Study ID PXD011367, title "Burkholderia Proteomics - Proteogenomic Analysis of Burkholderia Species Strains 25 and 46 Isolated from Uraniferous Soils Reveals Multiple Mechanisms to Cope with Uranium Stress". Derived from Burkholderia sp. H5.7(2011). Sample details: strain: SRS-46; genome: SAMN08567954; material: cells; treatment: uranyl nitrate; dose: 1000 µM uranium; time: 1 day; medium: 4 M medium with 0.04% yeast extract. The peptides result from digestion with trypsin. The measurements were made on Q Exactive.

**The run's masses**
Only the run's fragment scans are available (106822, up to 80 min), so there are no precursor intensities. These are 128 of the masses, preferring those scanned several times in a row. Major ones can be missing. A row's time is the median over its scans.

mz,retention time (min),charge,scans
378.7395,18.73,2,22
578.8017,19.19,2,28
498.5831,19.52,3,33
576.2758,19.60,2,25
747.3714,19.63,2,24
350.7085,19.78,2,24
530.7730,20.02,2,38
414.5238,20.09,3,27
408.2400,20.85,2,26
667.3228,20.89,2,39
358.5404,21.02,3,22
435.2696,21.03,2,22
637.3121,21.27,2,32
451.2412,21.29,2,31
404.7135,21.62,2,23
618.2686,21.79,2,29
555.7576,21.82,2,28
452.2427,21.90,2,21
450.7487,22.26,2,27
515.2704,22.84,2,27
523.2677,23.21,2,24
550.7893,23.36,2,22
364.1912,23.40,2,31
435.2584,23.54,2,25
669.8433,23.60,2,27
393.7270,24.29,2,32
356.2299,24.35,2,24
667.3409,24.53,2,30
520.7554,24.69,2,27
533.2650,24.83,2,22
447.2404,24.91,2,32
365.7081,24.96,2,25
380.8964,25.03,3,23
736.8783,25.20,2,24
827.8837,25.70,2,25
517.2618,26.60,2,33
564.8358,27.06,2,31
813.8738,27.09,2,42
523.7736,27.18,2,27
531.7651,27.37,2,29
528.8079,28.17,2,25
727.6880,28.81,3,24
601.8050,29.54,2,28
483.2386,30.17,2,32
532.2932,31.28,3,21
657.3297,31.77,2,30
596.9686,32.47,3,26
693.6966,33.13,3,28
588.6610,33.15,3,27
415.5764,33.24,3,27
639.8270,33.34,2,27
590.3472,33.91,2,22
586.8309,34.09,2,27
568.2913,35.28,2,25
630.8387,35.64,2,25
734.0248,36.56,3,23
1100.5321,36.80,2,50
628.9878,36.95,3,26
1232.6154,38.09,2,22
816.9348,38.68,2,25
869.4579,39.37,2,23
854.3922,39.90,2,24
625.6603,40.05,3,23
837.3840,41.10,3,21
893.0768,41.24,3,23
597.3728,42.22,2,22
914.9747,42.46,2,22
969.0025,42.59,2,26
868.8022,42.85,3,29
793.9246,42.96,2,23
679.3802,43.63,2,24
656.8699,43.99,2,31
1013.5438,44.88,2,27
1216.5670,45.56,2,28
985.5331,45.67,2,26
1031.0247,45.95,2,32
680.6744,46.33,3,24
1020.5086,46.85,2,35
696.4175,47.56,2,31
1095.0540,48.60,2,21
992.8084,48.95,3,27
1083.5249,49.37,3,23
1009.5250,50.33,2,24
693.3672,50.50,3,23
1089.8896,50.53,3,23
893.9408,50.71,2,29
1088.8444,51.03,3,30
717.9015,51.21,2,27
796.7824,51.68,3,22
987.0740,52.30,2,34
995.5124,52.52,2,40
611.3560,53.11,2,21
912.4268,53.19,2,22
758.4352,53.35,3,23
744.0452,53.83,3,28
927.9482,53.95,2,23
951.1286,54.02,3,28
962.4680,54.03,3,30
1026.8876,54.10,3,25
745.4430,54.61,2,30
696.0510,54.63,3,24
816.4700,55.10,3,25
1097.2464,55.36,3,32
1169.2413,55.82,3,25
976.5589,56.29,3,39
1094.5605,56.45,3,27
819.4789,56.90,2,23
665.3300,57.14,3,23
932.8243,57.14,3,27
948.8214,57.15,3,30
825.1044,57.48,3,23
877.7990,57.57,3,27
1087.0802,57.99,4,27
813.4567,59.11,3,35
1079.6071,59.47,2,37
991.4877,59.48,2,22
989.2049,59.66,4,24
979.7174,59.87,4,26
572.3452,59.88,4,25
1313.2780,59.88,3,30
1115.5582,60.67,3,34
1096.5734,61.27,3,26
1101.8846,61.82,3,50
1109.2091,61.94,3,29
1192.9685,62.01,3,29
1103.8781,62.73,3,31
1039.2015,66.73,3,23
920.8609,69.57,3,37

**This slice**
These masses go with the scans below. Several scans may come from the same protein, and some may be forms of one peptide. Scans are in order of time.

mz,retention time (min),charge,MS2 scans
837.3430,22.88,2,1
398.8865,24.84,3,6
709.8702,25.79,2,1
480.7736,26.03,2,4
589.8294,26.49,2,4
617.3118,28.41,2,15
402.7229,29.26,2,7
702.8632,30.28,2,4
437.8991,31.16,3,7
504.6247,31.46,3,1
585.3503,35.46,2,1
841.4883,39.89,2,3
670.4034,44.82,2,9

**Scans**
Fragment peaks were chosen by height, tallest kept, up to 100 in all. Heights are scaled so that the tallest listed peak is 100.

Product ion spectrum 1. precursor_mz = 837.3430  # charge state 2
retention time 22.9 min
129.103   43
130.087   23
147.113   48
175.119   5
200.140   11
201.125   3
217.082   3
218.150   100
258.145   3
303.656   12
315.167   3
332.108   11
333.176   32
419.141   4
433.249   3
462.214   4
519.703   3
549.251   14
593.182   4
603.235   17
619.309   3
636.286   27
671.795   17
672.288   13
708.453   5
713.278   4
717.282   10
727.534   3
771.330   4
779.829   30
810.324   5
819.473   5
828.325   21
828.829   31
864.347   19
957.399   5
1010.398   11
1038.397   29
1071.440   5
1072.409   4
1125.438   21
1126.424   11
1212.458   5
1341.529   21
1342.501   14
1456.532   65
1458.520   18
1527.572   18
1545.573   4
Peak assignments: 147.11 = y1 +K, 218.15 = y2 +A, 333.18 = y3 +D, 810.32 = y7, 957.40 = y8 +F, 1071.44 = y9 +N, 671.80 = y11^2 +RD, 779.83 = y13^2 +TD, 217.08 = b2 +DT, 332.11 = b3 +D, 603.24 = b5 +RD, 717.28 = b6 +N, 864.35 = b7 +F, 1456.53 = b12, 1527.57 = b13 +A, 129.10 = y1-H2O, 130.09 = y1-NH3, 200.14 = y2-H2O, 201.13 = y2-NH3, 315.17 = y3-H2O, 828.33 = precursor-H2O^2, 828.83 = precursor-NH3^2
Matches:
* DTDRDNFMSSD(+57.02)DAK [40%]
* DTDRDNFM(+57.02)SSDDAK [30%]
The fragments leave the site open.
Protein: a variant or close relative of ATP-dependent Clp protease proteolytic subunit (clpP, A0A125BKY4, Burkholderia ubonensis), if the peptide is right

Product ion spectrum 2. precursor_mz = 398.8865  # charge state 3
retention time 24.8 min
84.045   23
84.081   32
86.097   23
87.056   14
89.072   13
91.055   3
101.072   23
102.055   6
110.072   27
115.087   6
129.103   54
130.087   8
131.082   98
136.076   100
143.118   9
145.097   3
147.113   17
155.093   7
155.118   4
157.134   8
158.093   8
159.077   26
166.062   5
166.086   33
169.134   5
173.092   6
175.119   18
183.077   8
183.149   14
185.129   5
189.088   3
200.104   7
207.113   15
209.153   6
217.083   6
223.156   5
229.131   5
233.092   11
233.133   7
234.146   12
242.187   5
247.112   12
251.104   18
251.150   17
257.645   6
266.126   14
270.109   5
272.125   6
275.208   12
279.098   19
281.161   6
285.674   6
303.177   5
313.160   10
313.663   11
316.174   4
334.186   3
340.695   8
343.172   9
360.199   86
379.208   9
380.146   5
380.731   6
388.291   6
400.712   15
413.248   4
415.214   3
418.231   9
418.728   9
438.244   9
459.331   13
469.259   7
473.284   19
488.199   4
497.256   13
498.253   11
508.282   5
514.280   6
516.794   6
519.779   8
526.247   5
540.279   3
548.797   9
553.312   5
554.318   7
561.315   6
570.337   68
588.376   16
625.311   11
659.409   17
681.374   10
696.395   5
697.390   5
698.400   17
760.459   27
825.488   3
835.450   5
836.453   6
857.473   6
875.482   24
Peak assignments: 175.12 = y1 +R, 303.18 = y3 +GA, 473.28 = y5 +LG, 570.34 = y6 +P, 285.67 = y6^2, 698.40 = y7 +Q, 247.11 = b2 +VM(+15.99), 360.20 = b3 +I, 497.26 = b4 +H, 625.31 = b5 +Q, 313.16 = b5^2, 835.45 = b7 +PL, 418.23 = b7^2, 158.09 = y1-NH3, 229.13 = y2-NH3, 343.17 = y4-NH3, 553.31 = y6-NH3, 681.37 = y7-NH3, 561.32 = b5-CH4SO, 469.26 = a4, 379.21 = IHQ internal, 526.25 = M(+15.99)IHQ internal, 84.05 = Q-NH3 immonium, 86.10 = L/I immonium, 101.07 = Q immonium, 110.07 = H immonium, 418.73 = b7^2 isotope
Matches:
* VM(+15.99)IHQPLGGAR [99%]
Protein: ATP-dependent Clp protease proteolytic subunit (clpP, A0A125BKY4, Burkholderia ubonensis)

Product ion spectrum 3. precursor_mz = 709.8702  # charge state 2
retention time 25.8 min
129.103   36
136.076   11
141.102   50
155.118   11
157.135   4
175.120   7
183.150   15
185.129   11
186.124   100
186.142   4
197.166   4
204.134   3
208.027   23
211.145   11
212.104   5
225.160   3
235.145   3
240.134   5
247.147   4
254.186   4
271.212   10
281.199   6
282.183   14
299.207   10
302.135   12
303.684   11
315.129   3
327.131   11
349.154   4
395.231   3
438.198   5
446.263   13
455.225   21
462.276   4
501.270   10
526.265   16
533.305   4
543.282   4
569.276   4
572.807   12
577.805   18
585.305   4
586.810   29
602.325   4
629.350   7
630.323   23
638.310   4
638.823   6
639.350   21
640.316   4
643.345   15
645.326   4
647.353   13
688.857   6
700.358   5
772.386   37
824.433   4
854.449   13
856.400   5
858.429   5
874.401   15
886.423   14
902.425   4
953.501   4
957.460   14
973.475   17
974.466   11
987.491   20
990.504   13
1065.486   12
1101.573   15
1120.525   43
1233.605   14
Peak assignments: 446.26 = y4, 772.39 = y7 +PND, 886.42 = y8 +N, 957.46 = y9 +A, 1120.53 = y10 +Y, 1233.61 = y11 +L, 186.12 = b1 +(+57.02)-K, 299.21 = b2 +L, 462.28 = b3 +Y, 533.31 = b4 +A, 647.35 = b5 +N, 973.48 = b8 +PND, 1101.57 = b9 +K, 586.81 = b10^2 +A, 643.35 = b11^2 +L, 543.28 = y5-H2O, 281.20 = b2-H2O, 282.18 = b2-NH3, 629.35 = b5-H2O, 630.32 = b5-NH3, 577.81 = b10-H2O^2, 271.21 = a2, 157.14 = AL-CO internal, 185.13 = AL internal, 212.10 = NP internal, 327.13 = PND internal, 349.15 = YAN internal, 455.23 = PNDK internal, 526.27 = PNDKA internal, 639.35 = PNDKAL internal, 136.08 = Y immonium
Matches:
* (+57.02)-KLYANPNDKALD [60%]
* K(+57.02)LYANPNDKALD [25%]
The fragments leave the site open.
Protein: ABC transporter (WJ33_09160, A0A103QP50, Burkholderia ubonensis)

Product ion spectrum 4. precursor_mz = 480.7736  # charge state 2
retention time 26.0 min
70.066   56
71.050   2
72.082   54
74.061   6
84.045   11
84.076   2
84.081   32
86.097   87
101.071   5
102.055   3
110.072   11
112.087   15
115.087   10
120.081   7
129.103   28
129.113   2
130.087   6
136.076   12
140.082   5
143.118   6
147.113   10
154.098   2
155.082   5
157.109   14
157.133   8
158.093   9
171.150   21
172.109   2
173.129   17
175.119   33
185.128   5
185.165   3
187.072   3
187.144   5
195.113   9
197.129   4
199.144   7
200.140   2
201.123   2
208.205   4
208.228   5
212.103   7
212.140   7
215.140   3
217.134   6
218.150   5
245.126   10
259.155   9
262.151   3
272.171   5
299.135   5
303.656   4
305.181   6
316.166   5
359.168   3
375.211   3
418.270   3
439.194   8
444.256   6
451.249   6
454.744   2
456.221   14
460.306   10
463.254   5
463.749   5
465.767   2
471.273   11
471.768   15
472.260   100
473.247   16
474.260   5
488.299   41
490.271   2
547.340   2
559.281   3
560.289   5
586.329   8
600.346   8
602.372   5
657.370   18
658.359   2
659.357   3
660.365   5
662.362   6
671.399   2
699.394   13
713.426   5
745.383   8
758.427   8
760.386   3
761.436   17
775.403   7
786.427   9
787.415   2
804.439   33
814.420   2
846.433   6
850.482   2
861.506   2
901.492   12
Peak assignments: 175.12 = y1 +R, 262.15 = y2 +S, 473.25 = y4 +PN, 586.33 = y5 +L, 657.37 = y6 +A, 804.44 = y7 +F, 375.21 = b3 +RFA, 488.30 = b4 +L, 699.39 = b6 +PN, 786.43 = b7 +S, 157.11 = y1-H2O, 158.09 = y1-NH3, 245.13 = y2-NH3, 359.17 = y3-NH3, 456.22 = y4-NH3, 787.42 = y7-NH3, 471.27 = b4-NH3, 129.11 = a1, 460.31 = a4, 671.40 = a6, 758.43 = a7, 471.77 = precursor-H2O^2, 472.26 = precursor-NH3^2, 157.13 = AL-CO internal, 185.13 = AL internal, 212.10 = PN internal, 299.14 = PNS internal, 70.07 = P immonium, 86.10 = L/I immonium, 112.09 = R-NH3 immonium, 120.08 = F immonium
Matches:
* RFALPNSR [99%]
Protein: ATP-dependent Clp protease proteolytic subunit (clpP, A0A125BKY4, Burkholderia ubonensis)

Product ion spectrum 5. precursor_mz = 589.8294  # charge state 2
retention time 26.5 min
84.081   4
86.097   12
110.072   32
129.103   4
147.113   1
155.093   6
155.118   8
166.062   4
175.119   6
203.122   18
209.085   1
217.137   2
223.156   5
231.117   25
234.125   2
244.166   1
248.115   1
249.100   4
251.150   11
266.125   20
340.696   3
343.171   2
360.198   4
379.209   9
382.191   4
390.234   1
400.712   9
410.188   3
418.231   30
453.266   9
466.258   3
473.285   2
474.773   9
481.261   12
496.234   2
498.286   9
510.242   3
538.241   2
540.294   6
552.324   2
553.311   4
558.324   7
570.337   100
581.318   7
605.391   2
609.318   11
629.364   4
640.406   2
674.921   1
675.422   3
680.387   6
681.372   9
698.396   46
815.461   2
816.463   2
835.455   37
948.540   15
Relative to scan 2, the neutral mass is about 15.99 Da lighter. The peaks in common include that scan's y1, y5, y6 and y7. Shifted by that mass: that scan's b2 to 231.12, b4 to 481.26, b5 to 609.32.
Peak assignments: 175.12 = y1 +R, 360.20 = y4 +GGA, 473.29 = y5 +L, 570.34 = y6 +P, 698.40 = y7 +Q, 835.46 = y8 +H, 418.23 = y8^2, 948.54 = y9 +I, 474.77 = y9^2, 540.29 = y10^2 +M, 231.12 = b2 +VM, 481.26 = b4 +IH, 609.32 = b5 +Q, 343.17 = y4-NH3, 553.31 = y6-NH3, 681.37 = y7-NH3, 466.26 = y9-NH3^2, 203.12 = a2, 453.27 = a4, 581.32 = precursor-NH3^2, 223.16 = IH-CO internal, 251.15 = IH internal, 266.13 = HQ internal, 379.21 = IHQ internal, 382.19 = MIH internal, 86.10 = L/I immonium, 110.07 = H immonium
Matches:
* VMIHQPLGGAR [99%]
Protein: ATP-dependent Clp protease proteolytic subunit (clpP, A0A125BKY4, Burkholderia ubonensis)

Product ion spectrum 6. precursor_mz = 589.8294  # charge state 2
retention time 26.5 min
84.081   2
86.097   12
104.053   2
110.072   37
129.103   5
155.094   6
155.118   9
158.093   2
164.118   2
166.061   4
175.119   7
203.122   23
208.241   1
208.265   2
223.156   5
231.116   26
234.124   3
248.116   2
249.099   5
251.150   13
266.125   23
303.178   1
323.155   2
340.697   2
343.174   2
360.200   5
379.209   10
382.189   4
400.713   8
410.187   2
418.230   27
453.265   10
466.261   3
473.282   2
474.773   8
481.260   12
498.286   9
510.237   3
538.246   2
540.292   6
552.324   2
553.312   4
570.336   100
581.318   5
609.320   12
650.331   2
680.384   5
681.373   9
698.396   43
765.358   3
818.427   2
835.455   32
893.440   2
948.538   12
The same precursor as scan 5 and at about the same time. The peaks in common include that scan's y5, y6, y7, y8, y8^2, y9, y9^2 and y10^2.
Peak assignments: 175.12 = y1 +R, 303.18 = y3 +GA, 360.20 = y4 +G, 473.28 = y5 +L, 570.34 = y6 +P, 698.40 = y7 +Q, 835.46 = y8 +H, 418.23 = y8^2, 948.54 = y9 +I, 474.77 = y9^2, 540.29 = y10^2 +M, 231.12 = b2 +VM, 481.26 = b4 +IH, 609.32 = b5 +Q, 158.09 = y1-NH3, 343.17 = y4-NH3, 553.31 = y6-NH3, 681.37 = y7-NH3, 818.43 = y8-NH3, 466.26 = y9-NH3^2, 203.12 = a2, 453.27 = a4, 581.32 = precursor-NH3^2, 223.16 = IH-CO internal, 251.15 = IH internal, 266.13 = HQ internal, 379.21 = IHQ internal, 382.19 = MIH internal, 86.10 = L/I immonium, 104.05 = M immonium, 110.07 = H immonium
Matches:
* VMIHQPLGGAR [99%]
Protein: ATP-dependent Clp protease proteolytic subunit (clpP, A0A125BKY4, Burkholderia ubonensis)

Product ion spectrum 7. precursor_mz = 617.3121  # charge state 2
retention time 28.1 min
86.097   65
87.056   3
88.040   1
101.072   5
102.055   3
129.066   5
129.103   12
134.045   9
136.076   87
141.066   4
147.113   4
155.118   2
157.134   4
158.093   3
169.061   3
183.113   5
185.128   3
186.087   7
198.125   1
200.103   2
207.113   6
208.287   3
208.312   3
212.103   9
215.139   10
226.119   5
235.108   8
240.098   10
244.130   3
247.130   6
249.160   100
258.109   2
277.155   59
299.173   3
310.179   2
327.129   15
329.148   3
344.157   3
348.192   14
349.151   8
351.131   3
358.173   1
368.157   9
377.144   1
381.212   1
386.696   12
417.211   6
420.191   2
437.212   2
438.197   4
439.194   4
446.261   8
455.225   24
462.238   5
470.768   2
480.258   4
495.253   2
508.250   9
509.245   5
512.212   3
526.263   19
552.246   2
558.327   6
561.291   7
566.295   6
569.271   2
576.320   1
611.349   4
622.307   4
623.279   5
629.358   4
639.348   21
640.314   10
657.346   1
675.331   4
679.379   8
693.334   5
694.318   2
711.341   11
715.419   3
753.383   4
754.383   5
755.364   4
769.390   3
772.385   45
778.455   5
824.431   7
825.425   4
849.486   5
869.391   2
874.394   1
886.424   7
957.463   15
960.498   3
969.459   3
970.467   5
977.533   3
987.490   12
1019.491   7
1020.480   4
Peak assignments: 134.05 = y1 +D, 247.13 = y2 +L, 446.26 = y4 +KA, 561.29 = y5 +D, 675.33 = y6 +N, 772.39 = y7 +P, 386.70 = y7^2, 886.42 = y8 +N, 957.46 = y9 +A, 277.16 = b2 +LY, 348.19 = b3 +A, 462.24 = b4 +N, 987.49 = b9, 755.36 = y7-NH3, 970.47 = b9-NH3, 249.16 = a2, 157.13 = AL-CO internal, 158.09 = AN-CO internal, 185.13 = AL internal, 186.09 = AN internal, 207.11 = YA-CO internal, 212.10 = NP internal, 235.11 = YA internal, 244.13 = DK internal, 327.13 = PND internal, 349.15 = YAN internal, 358.17 = NDK internal, 455.23 = PNDK internal, 526.26 = PNDKA internal, 639.35 = PNDKAL internal, 86.10 = L/I immonium, 87.06 = N immonium, 88.04 = D immonium, 136.08 = Y immonium
Matches:
* LYANPNDKALD [99%]
Protein: ABC transporter (WJ33_09160, A0A103QP50, Burkholderia ubonensis)

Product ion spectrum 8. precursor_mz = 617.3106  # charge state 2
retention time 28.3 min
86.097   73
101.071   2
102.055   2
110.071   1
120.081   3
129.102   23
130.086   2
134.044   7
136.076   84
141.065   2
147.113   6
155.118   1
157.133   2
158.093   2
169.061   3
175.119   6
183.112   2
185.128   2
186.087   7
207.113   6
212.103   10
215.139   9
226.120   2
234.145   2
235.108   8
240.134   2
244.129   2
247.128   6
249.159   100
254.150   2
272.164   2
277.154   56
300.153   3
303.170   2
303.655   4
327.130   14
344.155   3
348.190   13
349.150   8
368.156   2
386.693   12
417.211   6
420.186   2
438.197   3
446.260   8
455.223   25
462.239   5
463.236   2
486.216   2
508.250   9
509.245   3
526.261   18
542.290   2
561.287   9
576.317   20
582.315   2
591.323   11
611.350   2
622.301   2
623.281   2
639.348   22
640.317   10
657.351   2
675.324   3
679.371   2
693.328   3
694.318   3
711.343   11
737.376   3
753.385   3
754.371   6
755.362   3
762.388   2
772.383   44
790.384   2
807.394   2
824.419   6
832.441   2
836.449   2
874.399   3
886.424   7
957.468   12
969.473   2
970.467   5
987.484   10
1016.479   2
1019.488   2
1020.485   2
Same precursor as scan 7 and at about the same time. Shared peaks include that scan's y2, y4, y5, y6, y7, y7^2, y8 and y9.
Peak assignments: 134.04 = y1 +D, 247.13 = y2 +L, 446.26 = y4 +KA, 561.29 = y5 +D, 675.32 = y6 +N, 772.38 = y7 +P, 386.69 = y7^2, 886.42 = y8 +N, 957.47 = y9 +A, 277.15 = b2 +LY, 348.19 = b3 +A, 462.24 = b4 +N, 987.48 = b9, 300.15 = y3-H2O, 754.37 = y7-H2O, 755.36 = y7-NH3, 969.47 = b9-H2O, 970.47 = b9-NH3, 249.16 = a2, 157.13 = AL-CO internal, 158.09 = AN-CO internal, 185.13 = AL internal, 186.09 = AN internal, 207.11 = YA-CO internal, 212.10 = NP internal, 235.11 = YA internal, 244.13 = DK internal, 327.13 = PND internal, 349.15 = YAN internal, 455.22 = PNDK internal, 526.26 = PNDKA internal, 639.35 = PNDKAL internal, 86.10 = L/I immonium, 136.08 = Y immonium
Matches:
* LYANPNDKALD [99%]
Protein: ABC transporter (WJ33_09160, A0A103QP50, Burkholderia ubonensis)

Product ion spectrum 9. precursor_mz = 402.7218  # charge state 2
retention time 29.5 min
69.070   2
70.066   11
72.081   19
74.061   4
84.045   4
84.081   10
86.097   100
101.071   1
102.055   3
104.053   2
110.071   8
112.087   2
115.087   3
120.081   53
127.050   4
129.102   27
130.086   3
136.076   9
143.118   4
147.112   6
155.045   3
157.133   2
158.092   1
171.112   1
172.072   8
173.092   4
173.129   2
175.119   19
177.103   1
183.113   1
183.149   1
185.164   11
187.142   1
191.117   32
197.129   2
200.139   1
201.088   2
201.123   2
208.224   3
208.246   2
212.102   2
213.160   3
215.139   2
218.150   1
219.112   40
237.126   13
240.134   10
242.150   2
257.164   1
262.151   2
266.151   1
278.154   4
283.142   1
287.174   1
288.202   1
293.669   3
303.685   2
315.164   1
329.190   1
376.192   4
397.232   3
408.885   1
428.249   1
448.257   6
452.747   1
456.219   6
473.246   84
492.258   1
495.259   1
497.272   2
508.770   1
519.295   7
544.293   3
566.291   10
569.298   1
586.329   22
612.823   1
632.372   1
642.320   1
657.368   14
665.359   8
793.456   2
Compared with scan 4, the neutral mass is about 156.10 Da lighter. Recurring here: that scan's y1, y2, y4, y5 and y6. Moved by the same mass: that scan's b3 to 219.11 (b2 here).
Peak assignments: 175.12 = y1 +R, 262.15 = y2 +S, 376.19 = y3 +N, 473.25 = y4 +P, 237.13 = y4^2, 586.33 = y5 +L, 293.67 = y5^2, 657.37 = y6 +A, 329.19 = y6^2, 219.11 = b2 +FA, 158.09 = y1-NH3, 456.22 = y4-NH3, 569.30 = y5-NH3, 191.12 = a2, 212.10 = PN internal, 70.07 = P immonium, 86.10 = L/I immonium, 112.09 = R-NH3 immonium, 120.08 = F immonium
Matches:
* FALPNSR [99%]
Protein: ATP-dependent Clp protease proteolytic subunit (clpP, A0A125BKY4, Burkholderia ubonensis)

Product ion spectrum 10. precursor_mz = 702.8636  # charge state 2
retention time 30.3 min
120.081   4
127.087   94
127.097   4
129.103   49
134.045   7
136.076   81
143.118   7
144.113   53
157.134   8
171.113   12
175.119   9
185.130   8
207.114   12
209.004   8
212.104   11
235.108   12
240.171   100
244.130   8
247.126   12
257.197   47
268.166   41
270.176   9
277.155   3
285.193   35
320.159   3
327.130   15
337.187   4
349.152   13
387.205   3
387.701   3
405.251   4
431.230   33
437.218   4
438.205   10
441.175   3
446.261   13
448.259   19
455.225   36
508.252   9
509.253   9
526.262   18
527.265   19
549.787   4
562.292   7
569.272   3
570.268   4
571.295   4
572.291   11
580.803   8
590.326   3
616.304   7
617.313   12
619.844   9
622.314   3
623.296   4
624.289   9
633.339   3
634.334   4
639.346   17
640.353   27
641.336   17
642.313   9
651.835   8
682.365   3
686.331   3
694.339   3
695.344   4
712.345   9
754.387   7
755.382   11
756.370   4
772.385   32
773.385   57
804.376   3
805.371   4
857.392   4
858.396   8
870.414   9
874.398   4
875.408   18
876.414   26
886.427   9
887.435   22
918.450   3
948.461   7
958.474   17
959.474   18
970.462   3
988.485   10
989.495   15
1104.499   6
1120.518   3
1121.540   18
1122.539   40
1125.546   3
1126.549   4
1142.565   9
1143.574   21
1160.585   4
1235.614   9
Compared with scan 7, the neutral mass is about 171.10 Da heavier. Recurring here: scan 7's y1, y2, y4, y7 and y8. Moved by the same mass: that scan's b2 to 448.26 (b3 here), b4 to 633.34 (b5 here).
Peak assignments: 134.05 = y1 +D, 247.13 = y2 +L, 446.26 = y4 +KA, 772.39 = y7 +PND, 886.43 = y8 +N, 1120.52 = y10 +YA, 617.31 = y11^2 +L, 285.19 = b2 +K(+43.01)L, 448.26 = b3 +Y, 633.34 = b5 +AN, 959.47 = b8 +PND, 754.39 = y7-H2O, 268.17 = b2-NH3, 431.23 = b3-NH3, 616.30 = b5-NH3, 571.30 = b10-NH3^2, 144.11 = a1, 257.20 = a2, 694.34 = precursor-NH3^2, 327.13 = PND internal, 349.15 = YAN internal, 441.18 = NPND internal, 455.23 = PNDK internal, 526.26 = PNDKA internal, 639.35 = PNDKAL internal, 136.08 = Y immonium
Matches:
* K(+43.01)LYANPNDKALD [90%]
Protein: ABC transporter (WJ33_09160, A0A103QP50, Burkholderia ubonensis)

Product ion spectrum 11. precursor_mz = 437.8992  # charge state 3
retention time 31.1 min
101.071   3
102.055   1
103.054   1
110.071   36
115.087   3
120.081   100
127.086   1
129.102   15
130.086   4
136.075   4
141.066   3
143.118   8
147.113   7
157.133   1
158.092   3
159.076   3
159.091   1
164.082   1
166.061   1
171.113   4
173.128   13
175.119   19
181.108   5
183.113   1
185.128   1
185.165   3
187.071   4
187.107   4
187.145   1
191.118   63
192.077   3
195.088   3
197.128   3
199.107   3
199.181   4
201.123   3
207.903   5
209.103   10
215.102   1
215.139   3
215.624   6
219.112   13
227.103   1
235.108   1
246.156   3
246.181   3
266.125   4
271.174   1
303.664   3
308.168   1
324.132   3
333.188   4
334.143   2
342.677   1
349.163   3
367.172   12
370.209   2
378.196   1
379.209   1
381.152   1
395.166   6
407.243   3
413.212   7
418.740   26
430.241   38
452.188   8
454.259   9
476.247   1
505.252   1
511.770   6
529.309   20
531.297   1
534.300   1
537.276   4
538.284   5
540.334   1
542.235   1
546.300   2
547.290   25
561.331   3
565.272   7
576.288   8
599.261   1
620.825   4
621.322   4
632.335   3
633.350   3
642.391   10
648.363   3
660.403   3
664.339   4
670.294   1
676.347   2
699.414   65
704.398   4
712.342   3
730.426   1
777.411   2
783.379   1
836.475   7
Peak assignments: no ion series assigned
Matches: none found

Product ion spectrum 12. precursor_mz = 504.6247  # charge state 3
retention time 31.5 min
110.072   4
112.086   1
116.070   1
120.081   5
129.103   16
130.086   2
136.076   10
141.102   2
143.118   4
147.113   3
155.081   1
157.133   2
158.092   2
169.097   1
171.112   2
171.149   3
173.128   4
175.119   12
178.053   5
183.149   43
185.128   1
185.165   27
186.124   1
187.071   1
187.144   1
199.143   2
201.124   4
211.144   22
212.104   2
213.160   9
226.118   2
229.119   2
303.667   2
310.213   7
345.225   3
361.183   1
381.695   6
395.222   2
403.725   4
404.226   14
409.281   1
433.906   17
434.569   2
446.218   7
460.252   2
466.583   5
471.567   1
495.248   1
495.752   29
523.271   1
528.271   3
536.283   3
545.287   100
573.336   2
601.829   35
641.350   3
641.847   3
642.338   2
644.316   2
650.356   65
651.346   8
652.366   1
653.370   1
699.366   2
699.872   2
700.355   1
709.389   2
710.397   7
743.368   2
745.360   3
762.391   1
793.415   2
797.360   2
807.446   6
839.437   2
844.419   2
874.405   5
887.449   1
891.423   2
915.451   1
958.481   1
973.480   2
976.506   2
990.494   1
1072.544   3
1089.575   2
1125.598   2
Peak assignments: 175.12 = y1 +R, 361.18 = y3 +GE, 762.39 = y7, 381.70 = y7^2, 891.42 = y8 +E, 446.22 = y8^2, 990.49 = y9 +V, 495.75 = y9^2, 1089.58 = y10 +V, 545.29 = y10^2, 601.83 = y11^2 +I, 650.36 = y12^2 +P, 433.91 = y12^3, 213.16 = b2 +LV, 310.21 = b3 +P, 158.09 = y1-NH3, 644.32 = y6-NH3, 745.36 = y7-NH3, 874.41 = y8-NH3, 973.48 = y9-NH3, 1072.54 = y10-NH3, 536.28 = y10-H2O^2, 641.35 = y12-H2O^2, 641.85 = y12-NH3^2, 185.17 = a2, 171.15 = VV-CO internal, 183.15 = PI-CO internal, 187.07 = GE internal, 199.14 = VV internal, 201.12 = VE-CO internal, 211.14 = PI internal, 229.12 = VE internal, 409.28 = VPIV internal, 112.09 = R-NH3 immonium
Matches:
* LVPIVVETSGRGER [99%]
Protein: ATP-dependent Clp protease proteolytic subunit (clpP, A0A125BKY4, Burkholderia ubonensis)

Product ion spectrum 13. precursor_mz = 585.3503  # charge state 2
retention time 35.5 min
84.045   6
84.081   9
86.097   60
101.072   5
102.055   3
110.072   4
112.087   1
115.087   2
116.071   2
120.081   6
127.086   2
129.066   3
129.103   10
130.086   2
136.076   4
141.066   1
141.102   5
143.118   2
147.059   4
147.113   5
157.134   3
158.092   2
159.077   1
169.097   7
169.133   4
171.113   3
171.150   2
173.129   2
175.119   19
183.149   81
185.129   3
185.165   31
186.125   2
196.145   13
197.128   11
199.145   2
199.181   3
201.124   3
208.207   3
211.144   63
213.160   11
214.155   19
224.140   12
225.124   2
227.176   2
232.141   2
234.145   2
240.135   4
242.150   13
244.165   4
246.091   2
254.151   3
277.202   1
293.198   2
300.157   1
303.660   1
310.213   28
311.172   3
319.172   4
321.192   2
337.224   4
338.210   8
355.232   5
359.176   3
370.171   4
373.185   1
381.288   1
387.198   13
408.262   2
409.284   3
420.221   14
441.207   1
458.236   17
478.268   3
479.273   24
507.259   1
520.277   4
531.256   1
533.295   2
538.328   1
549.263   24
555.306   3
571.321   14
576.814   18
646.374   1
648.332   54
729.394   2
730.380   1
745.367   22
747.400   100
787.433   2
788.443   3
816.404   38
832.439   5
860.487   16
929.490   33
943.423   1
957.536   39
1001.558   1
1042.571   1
Relative to scan 12, the neutral mass is about 342.17 Da lighter. Shared peaks include that scan's b2, b3 and y1. Moved by the same mass, divided by the ion's charge: that scan's y7 to 420.22 (y4 here), y8 to 549.26 (y5 here), y9 to 648.33 (y6 here), y10 to 747.40 (y7 here), y12^2 to 479.27 (y9^2 here).
Peak assignments: 175.12 = y1 +R, 232.14 = y2 +G, 319.17 = y3 +S, 420.22 = y4 +T, 549.26 = y5 +E, 648.33 = y6 +V, 747.40 = y7 +V, 860.49 = y8 +I, 957.54 = y9 +P, 479.27 = y9^2, 213.16 = b2 +LV, 310.21 = b3 +P, 158.09 = y1-NH3, 531.26 = y5-H2O, 729.39 = y7-H2O, 730.38 = y7-NH3, 185.17 = a2, 169.13 = VP-CO internal, 171.15 = VV-CO internal, 183.15 = PI-CO internal, 197.13 = VP internal, 199.15 = VV internal, 211.14 = PI internal, 409.28 = VPIV internal, 538.33 = PIVVE internal, 84.05 = E-H2O immonium, 86.10 = L/I immonium, 102.06 = E immonium, 112.09 = R-NH3 immonium
Matches:
* LVPIVVETSGR [99%]
Protein: ATP-dependent Clp protease proteolytic subunit (clpP, A0A125BKY4, Burkholderia ubonensis)

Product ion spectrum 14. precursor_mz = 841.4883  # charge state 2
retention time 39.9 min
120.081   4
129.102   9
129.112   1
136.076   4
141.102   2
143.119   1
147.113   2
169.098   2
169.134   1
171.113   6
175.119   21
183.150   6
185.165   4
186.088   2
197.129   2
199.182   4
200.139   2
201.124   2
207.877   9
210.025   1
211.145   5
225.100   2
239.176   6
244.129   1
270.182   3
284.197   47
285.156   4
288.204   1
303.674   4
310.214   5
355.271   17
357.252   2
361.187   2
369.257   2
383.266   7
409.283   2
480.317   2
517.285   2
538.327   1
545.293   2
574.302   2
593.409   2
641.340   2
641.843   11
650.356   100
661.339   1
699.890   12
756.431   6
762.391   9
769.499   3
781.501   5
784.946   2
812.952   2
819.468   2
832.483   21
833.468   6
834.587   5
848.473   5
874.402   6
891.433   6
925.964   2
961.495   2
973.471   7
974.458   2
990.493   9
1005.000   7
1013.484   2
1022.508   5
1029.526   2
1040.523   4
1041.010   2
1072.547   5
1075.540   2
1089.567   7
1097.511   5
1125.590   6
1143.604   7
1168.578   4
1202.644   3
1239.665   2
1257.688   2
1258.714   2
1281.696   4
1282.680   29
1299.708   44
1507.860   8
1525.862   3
Against scan 12, this peptide measures about 170.11 Da heavier. The peaks in common include that scan's y1, y3, y7, y8, y9, y10, y10^2 and y12^2. Shifted by that mass: that scan's b2 to 383.27 (b4 here), b3 to 480.32 (b5 here).
Peak assignments: 175.12 = y1 +R, 361.19 = y3 +GE, 517.29 = y4 +R, 574.30 = y5 +G, 661.34 = y6 +S, 762.39 = y7 +T, 891.43 = y8 +E, 990.49 = y9 +V, 1089.57 = y10 +V, 545.29 = y10^2, 1202.64 = y11 +I, 1299.71 = y12 +P, 650.36 = y12^2, 699.89 = y13^2 +V, 756.43 = y14^2 +L, 784.95 = y15^2 +G, 171.11 = b2 +LG, 284.20 = b3 +L, 383.27 = b4 +V, 480.32 = b5 +P, 593.41 = b6 +I, 1507.86 = b15, 874.40 = y8-NH3, 973.47 = y9-NH3, 1072.55 = y10-NH3, 1281.70 = y12-H2O, 1282.68 = y12-NH3, 641.34 = y12-H2O^2, 641.84 = y12-NH3^2, 143.12 = a2, 355.27 = a4, 832.48 = precursor-H2O^2, 169.13 = VP-CO internal, 183.15 = PI-CO internal, 197.13 = VP internal, 211.15 = PI internal, 270.18 = GLV internal, 310.21 = LVP internal, 409.28 = VPIV internal, 538.33 = PIVVE internal
Matches:
* LGLVPIVVETSGRGER [99%]
Protein: ATP-dependent Clp protease proteolytic subunit (clpP, A0A125BKY4, Burkholderia ubonensis)

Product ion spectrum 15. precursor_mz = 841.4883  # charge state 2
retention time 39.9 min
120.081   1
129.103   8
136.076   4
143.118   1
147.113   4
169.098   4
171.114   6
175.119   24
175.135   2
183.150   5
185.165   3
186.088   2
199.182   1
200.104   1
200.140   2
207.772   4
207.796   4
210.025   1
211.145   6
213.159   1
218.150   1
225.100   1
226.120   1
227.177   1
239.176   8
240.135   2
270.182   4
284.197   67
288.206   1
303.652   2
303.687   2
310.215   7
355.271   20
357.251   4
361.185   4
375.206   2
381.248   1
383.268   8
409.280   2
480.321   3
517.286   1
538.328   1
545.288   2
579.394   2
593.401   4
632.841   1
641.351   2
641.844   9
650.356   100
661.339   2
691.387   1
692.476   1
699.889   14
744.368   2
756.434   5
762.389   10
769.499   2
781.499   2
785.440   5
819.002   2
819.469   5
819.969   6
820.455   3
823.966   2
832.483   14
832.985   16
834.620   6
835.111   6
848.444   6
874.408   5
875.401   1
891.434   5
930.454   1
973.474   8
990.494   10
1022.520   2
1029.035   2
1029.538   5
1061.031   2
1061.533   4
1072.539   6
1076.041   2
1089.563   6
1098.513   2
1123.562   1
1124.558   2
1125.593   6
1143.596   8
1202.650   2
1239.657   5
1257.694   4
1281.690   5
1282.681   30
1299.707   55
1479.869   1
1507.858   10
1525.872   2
The same precursor as scan 14 and at about the same time. The peaks in common include that scan's y9, y10, y10^2, y11, y12, y12^2, y13^2 and y14^2.
Peak assignments: 175.12 = y1 +R, 361.19 = y3 +GE, 517.29 = y4 +R, 661.34 = y6 +SG, 762.39 = y7 +T, 891.43 = y8 +E, 990.49 = y9 +V, 1089.56 = y10 +V, 545.29 = y10^2, 1202.65 = y11 +I, 1299.71 = y12 +P, 650.36 = y12^2, 699.89 = y13^2 +V, 756.43 = y14^2 +L, 171.11 = b2 +LG, 284.20 = b3 +L, 383.27 = b4 +V, 480.32 = b5 +P, 593.40 = b6 +I, 692.48 = b7 +V, 1507.86 = b15, 744.37 = y7-H2O, 874.41 = y8-NH3, 973.47 = y9-NH3, 1072.54 = y10-NH3, 1281.69 = y12-H2O, 1282.68 = y12-NH3, 641.35 = y12-H2O^2, 641.84 = y12-NH3^2, 691.39 = y13-NH3^2, 143.12 = a2, 355.27 = a4, 832.48 = precursor-H2O^2, 832.99 = precursor-NH3^2, 183.15 = PI-CO internal, 185.17 = LV-CO internal, 211.15 = PI internal, 213.16 = LV internal, 270.18 = GLV internal, 310.22 = LVP internal, 409.28 = VPIV internal, 538.33 = PIVVE internal
Matches:
* LGLVPIVVETSGRGER [99%]
Protein: ATP-dependent Clp protease proteolytic subunit (clpP, A0A125BKY4, Burkholderia ubonensis)

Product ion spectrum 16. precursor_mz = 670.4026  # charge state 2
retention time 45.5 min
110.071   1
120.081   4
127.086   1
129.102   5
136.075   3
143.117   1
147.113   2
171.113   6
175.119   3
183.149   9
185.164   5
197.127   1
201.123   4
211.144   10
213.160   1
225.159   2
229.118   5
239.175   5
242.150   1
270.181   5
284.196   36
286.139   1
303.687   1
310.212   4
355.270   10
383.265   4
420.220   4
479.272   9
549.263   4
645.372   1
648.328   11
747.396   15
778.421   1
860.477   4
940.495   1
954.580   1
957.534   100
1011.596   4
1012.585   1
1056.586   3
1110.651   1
Against scan 13, this peptide measures about 170.10 Da heavier. Recurring here: scan 13's y1, y4, y5, y6, y7, y8, y9 and y9^2. Shifted by that mass: scan 13's b2 to 383.27 (b4 here).
Peak assignments: 175.12 = y1 +R, 420.22 = y4 +TSG, 549.26 = y5 +E, 648.33 = y6 +V, 747.40 = y7 +V, 860.48 = y8 +I, 957.53 = y9 +P, 479.27 = y9^2, 171.11 = b2 +LG, 284.20 = b3 +L, 383.27 = b4 +V, 143.12 = a2, 355.27 = a4, 183.15 = PI-CO internal, 185.16 = LV-CO internal, 197.13 = VP internal, 201.12 = VE-CO internal, 211.14 = PI internal, 213.16 = LV internal, 229.12 = VE internal, 270.18 = GLV internal, 310.21 = LVP internal
Matches:
* LGLVPIVVETSGR [99%]
Protein: ATP-dependent Clp protease proteolytic subunit (clpP, A0A125BKY4, Burkholderia ubonensis)

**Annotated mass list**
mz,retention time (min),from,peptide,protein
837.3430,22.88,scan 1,DTDRDNFMSSD(+57.02)DAK (only a guess),"a variant or close relative of clpP, if the peptide is right"
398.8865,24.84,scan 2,VM(+15.99)IHQPLGGAR,clpP
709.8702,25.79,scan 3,(+57.02)-KLYANPNDKALD (site uncertain),ABC transporter (A0A103QP50)
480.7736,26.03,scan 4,RFALPNSR,clpP
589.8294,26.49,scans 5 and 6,VMIHQPLGGAR,clpP
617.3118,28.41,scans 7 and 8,LYANPNDKALD,ABC transporter (A0A103QP50)
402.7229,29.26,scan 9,FALPNSR,clpP
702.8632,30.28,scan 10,K(+43.01)LYANPNDKALD,ABC transporter (A0A103QP50)
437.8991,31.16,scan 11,no label,-
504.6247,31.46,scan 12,LVPIVVETSGRGER,clpP
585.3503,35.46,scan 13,LVPIVVETSGR,clpP
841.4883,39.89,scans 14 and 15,LGLVPIVVETSGRGER,clpP
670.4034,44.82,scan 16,LGLVPIVVETSGR,clpP

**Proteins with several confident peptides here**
- Scans 2, 4, 5, 6, 9, 12, 13, 14, 15 and 16: 7 peptides of ATP-dependent Clp protease proteolytic subunit (clpP, A0A125BKY4, Burkholderia ubonensis). These scans cover residues 24-39 and 135-153 of its 217 residues. Scan 1 may belong here too.
- Scans 3, 7, 8 and 10: 2 peptides of ABC transporter (WJ33_09160, A0A103QP50, Burkholderia ubonensis). These scans cover residues 286-297 of its 297 residues.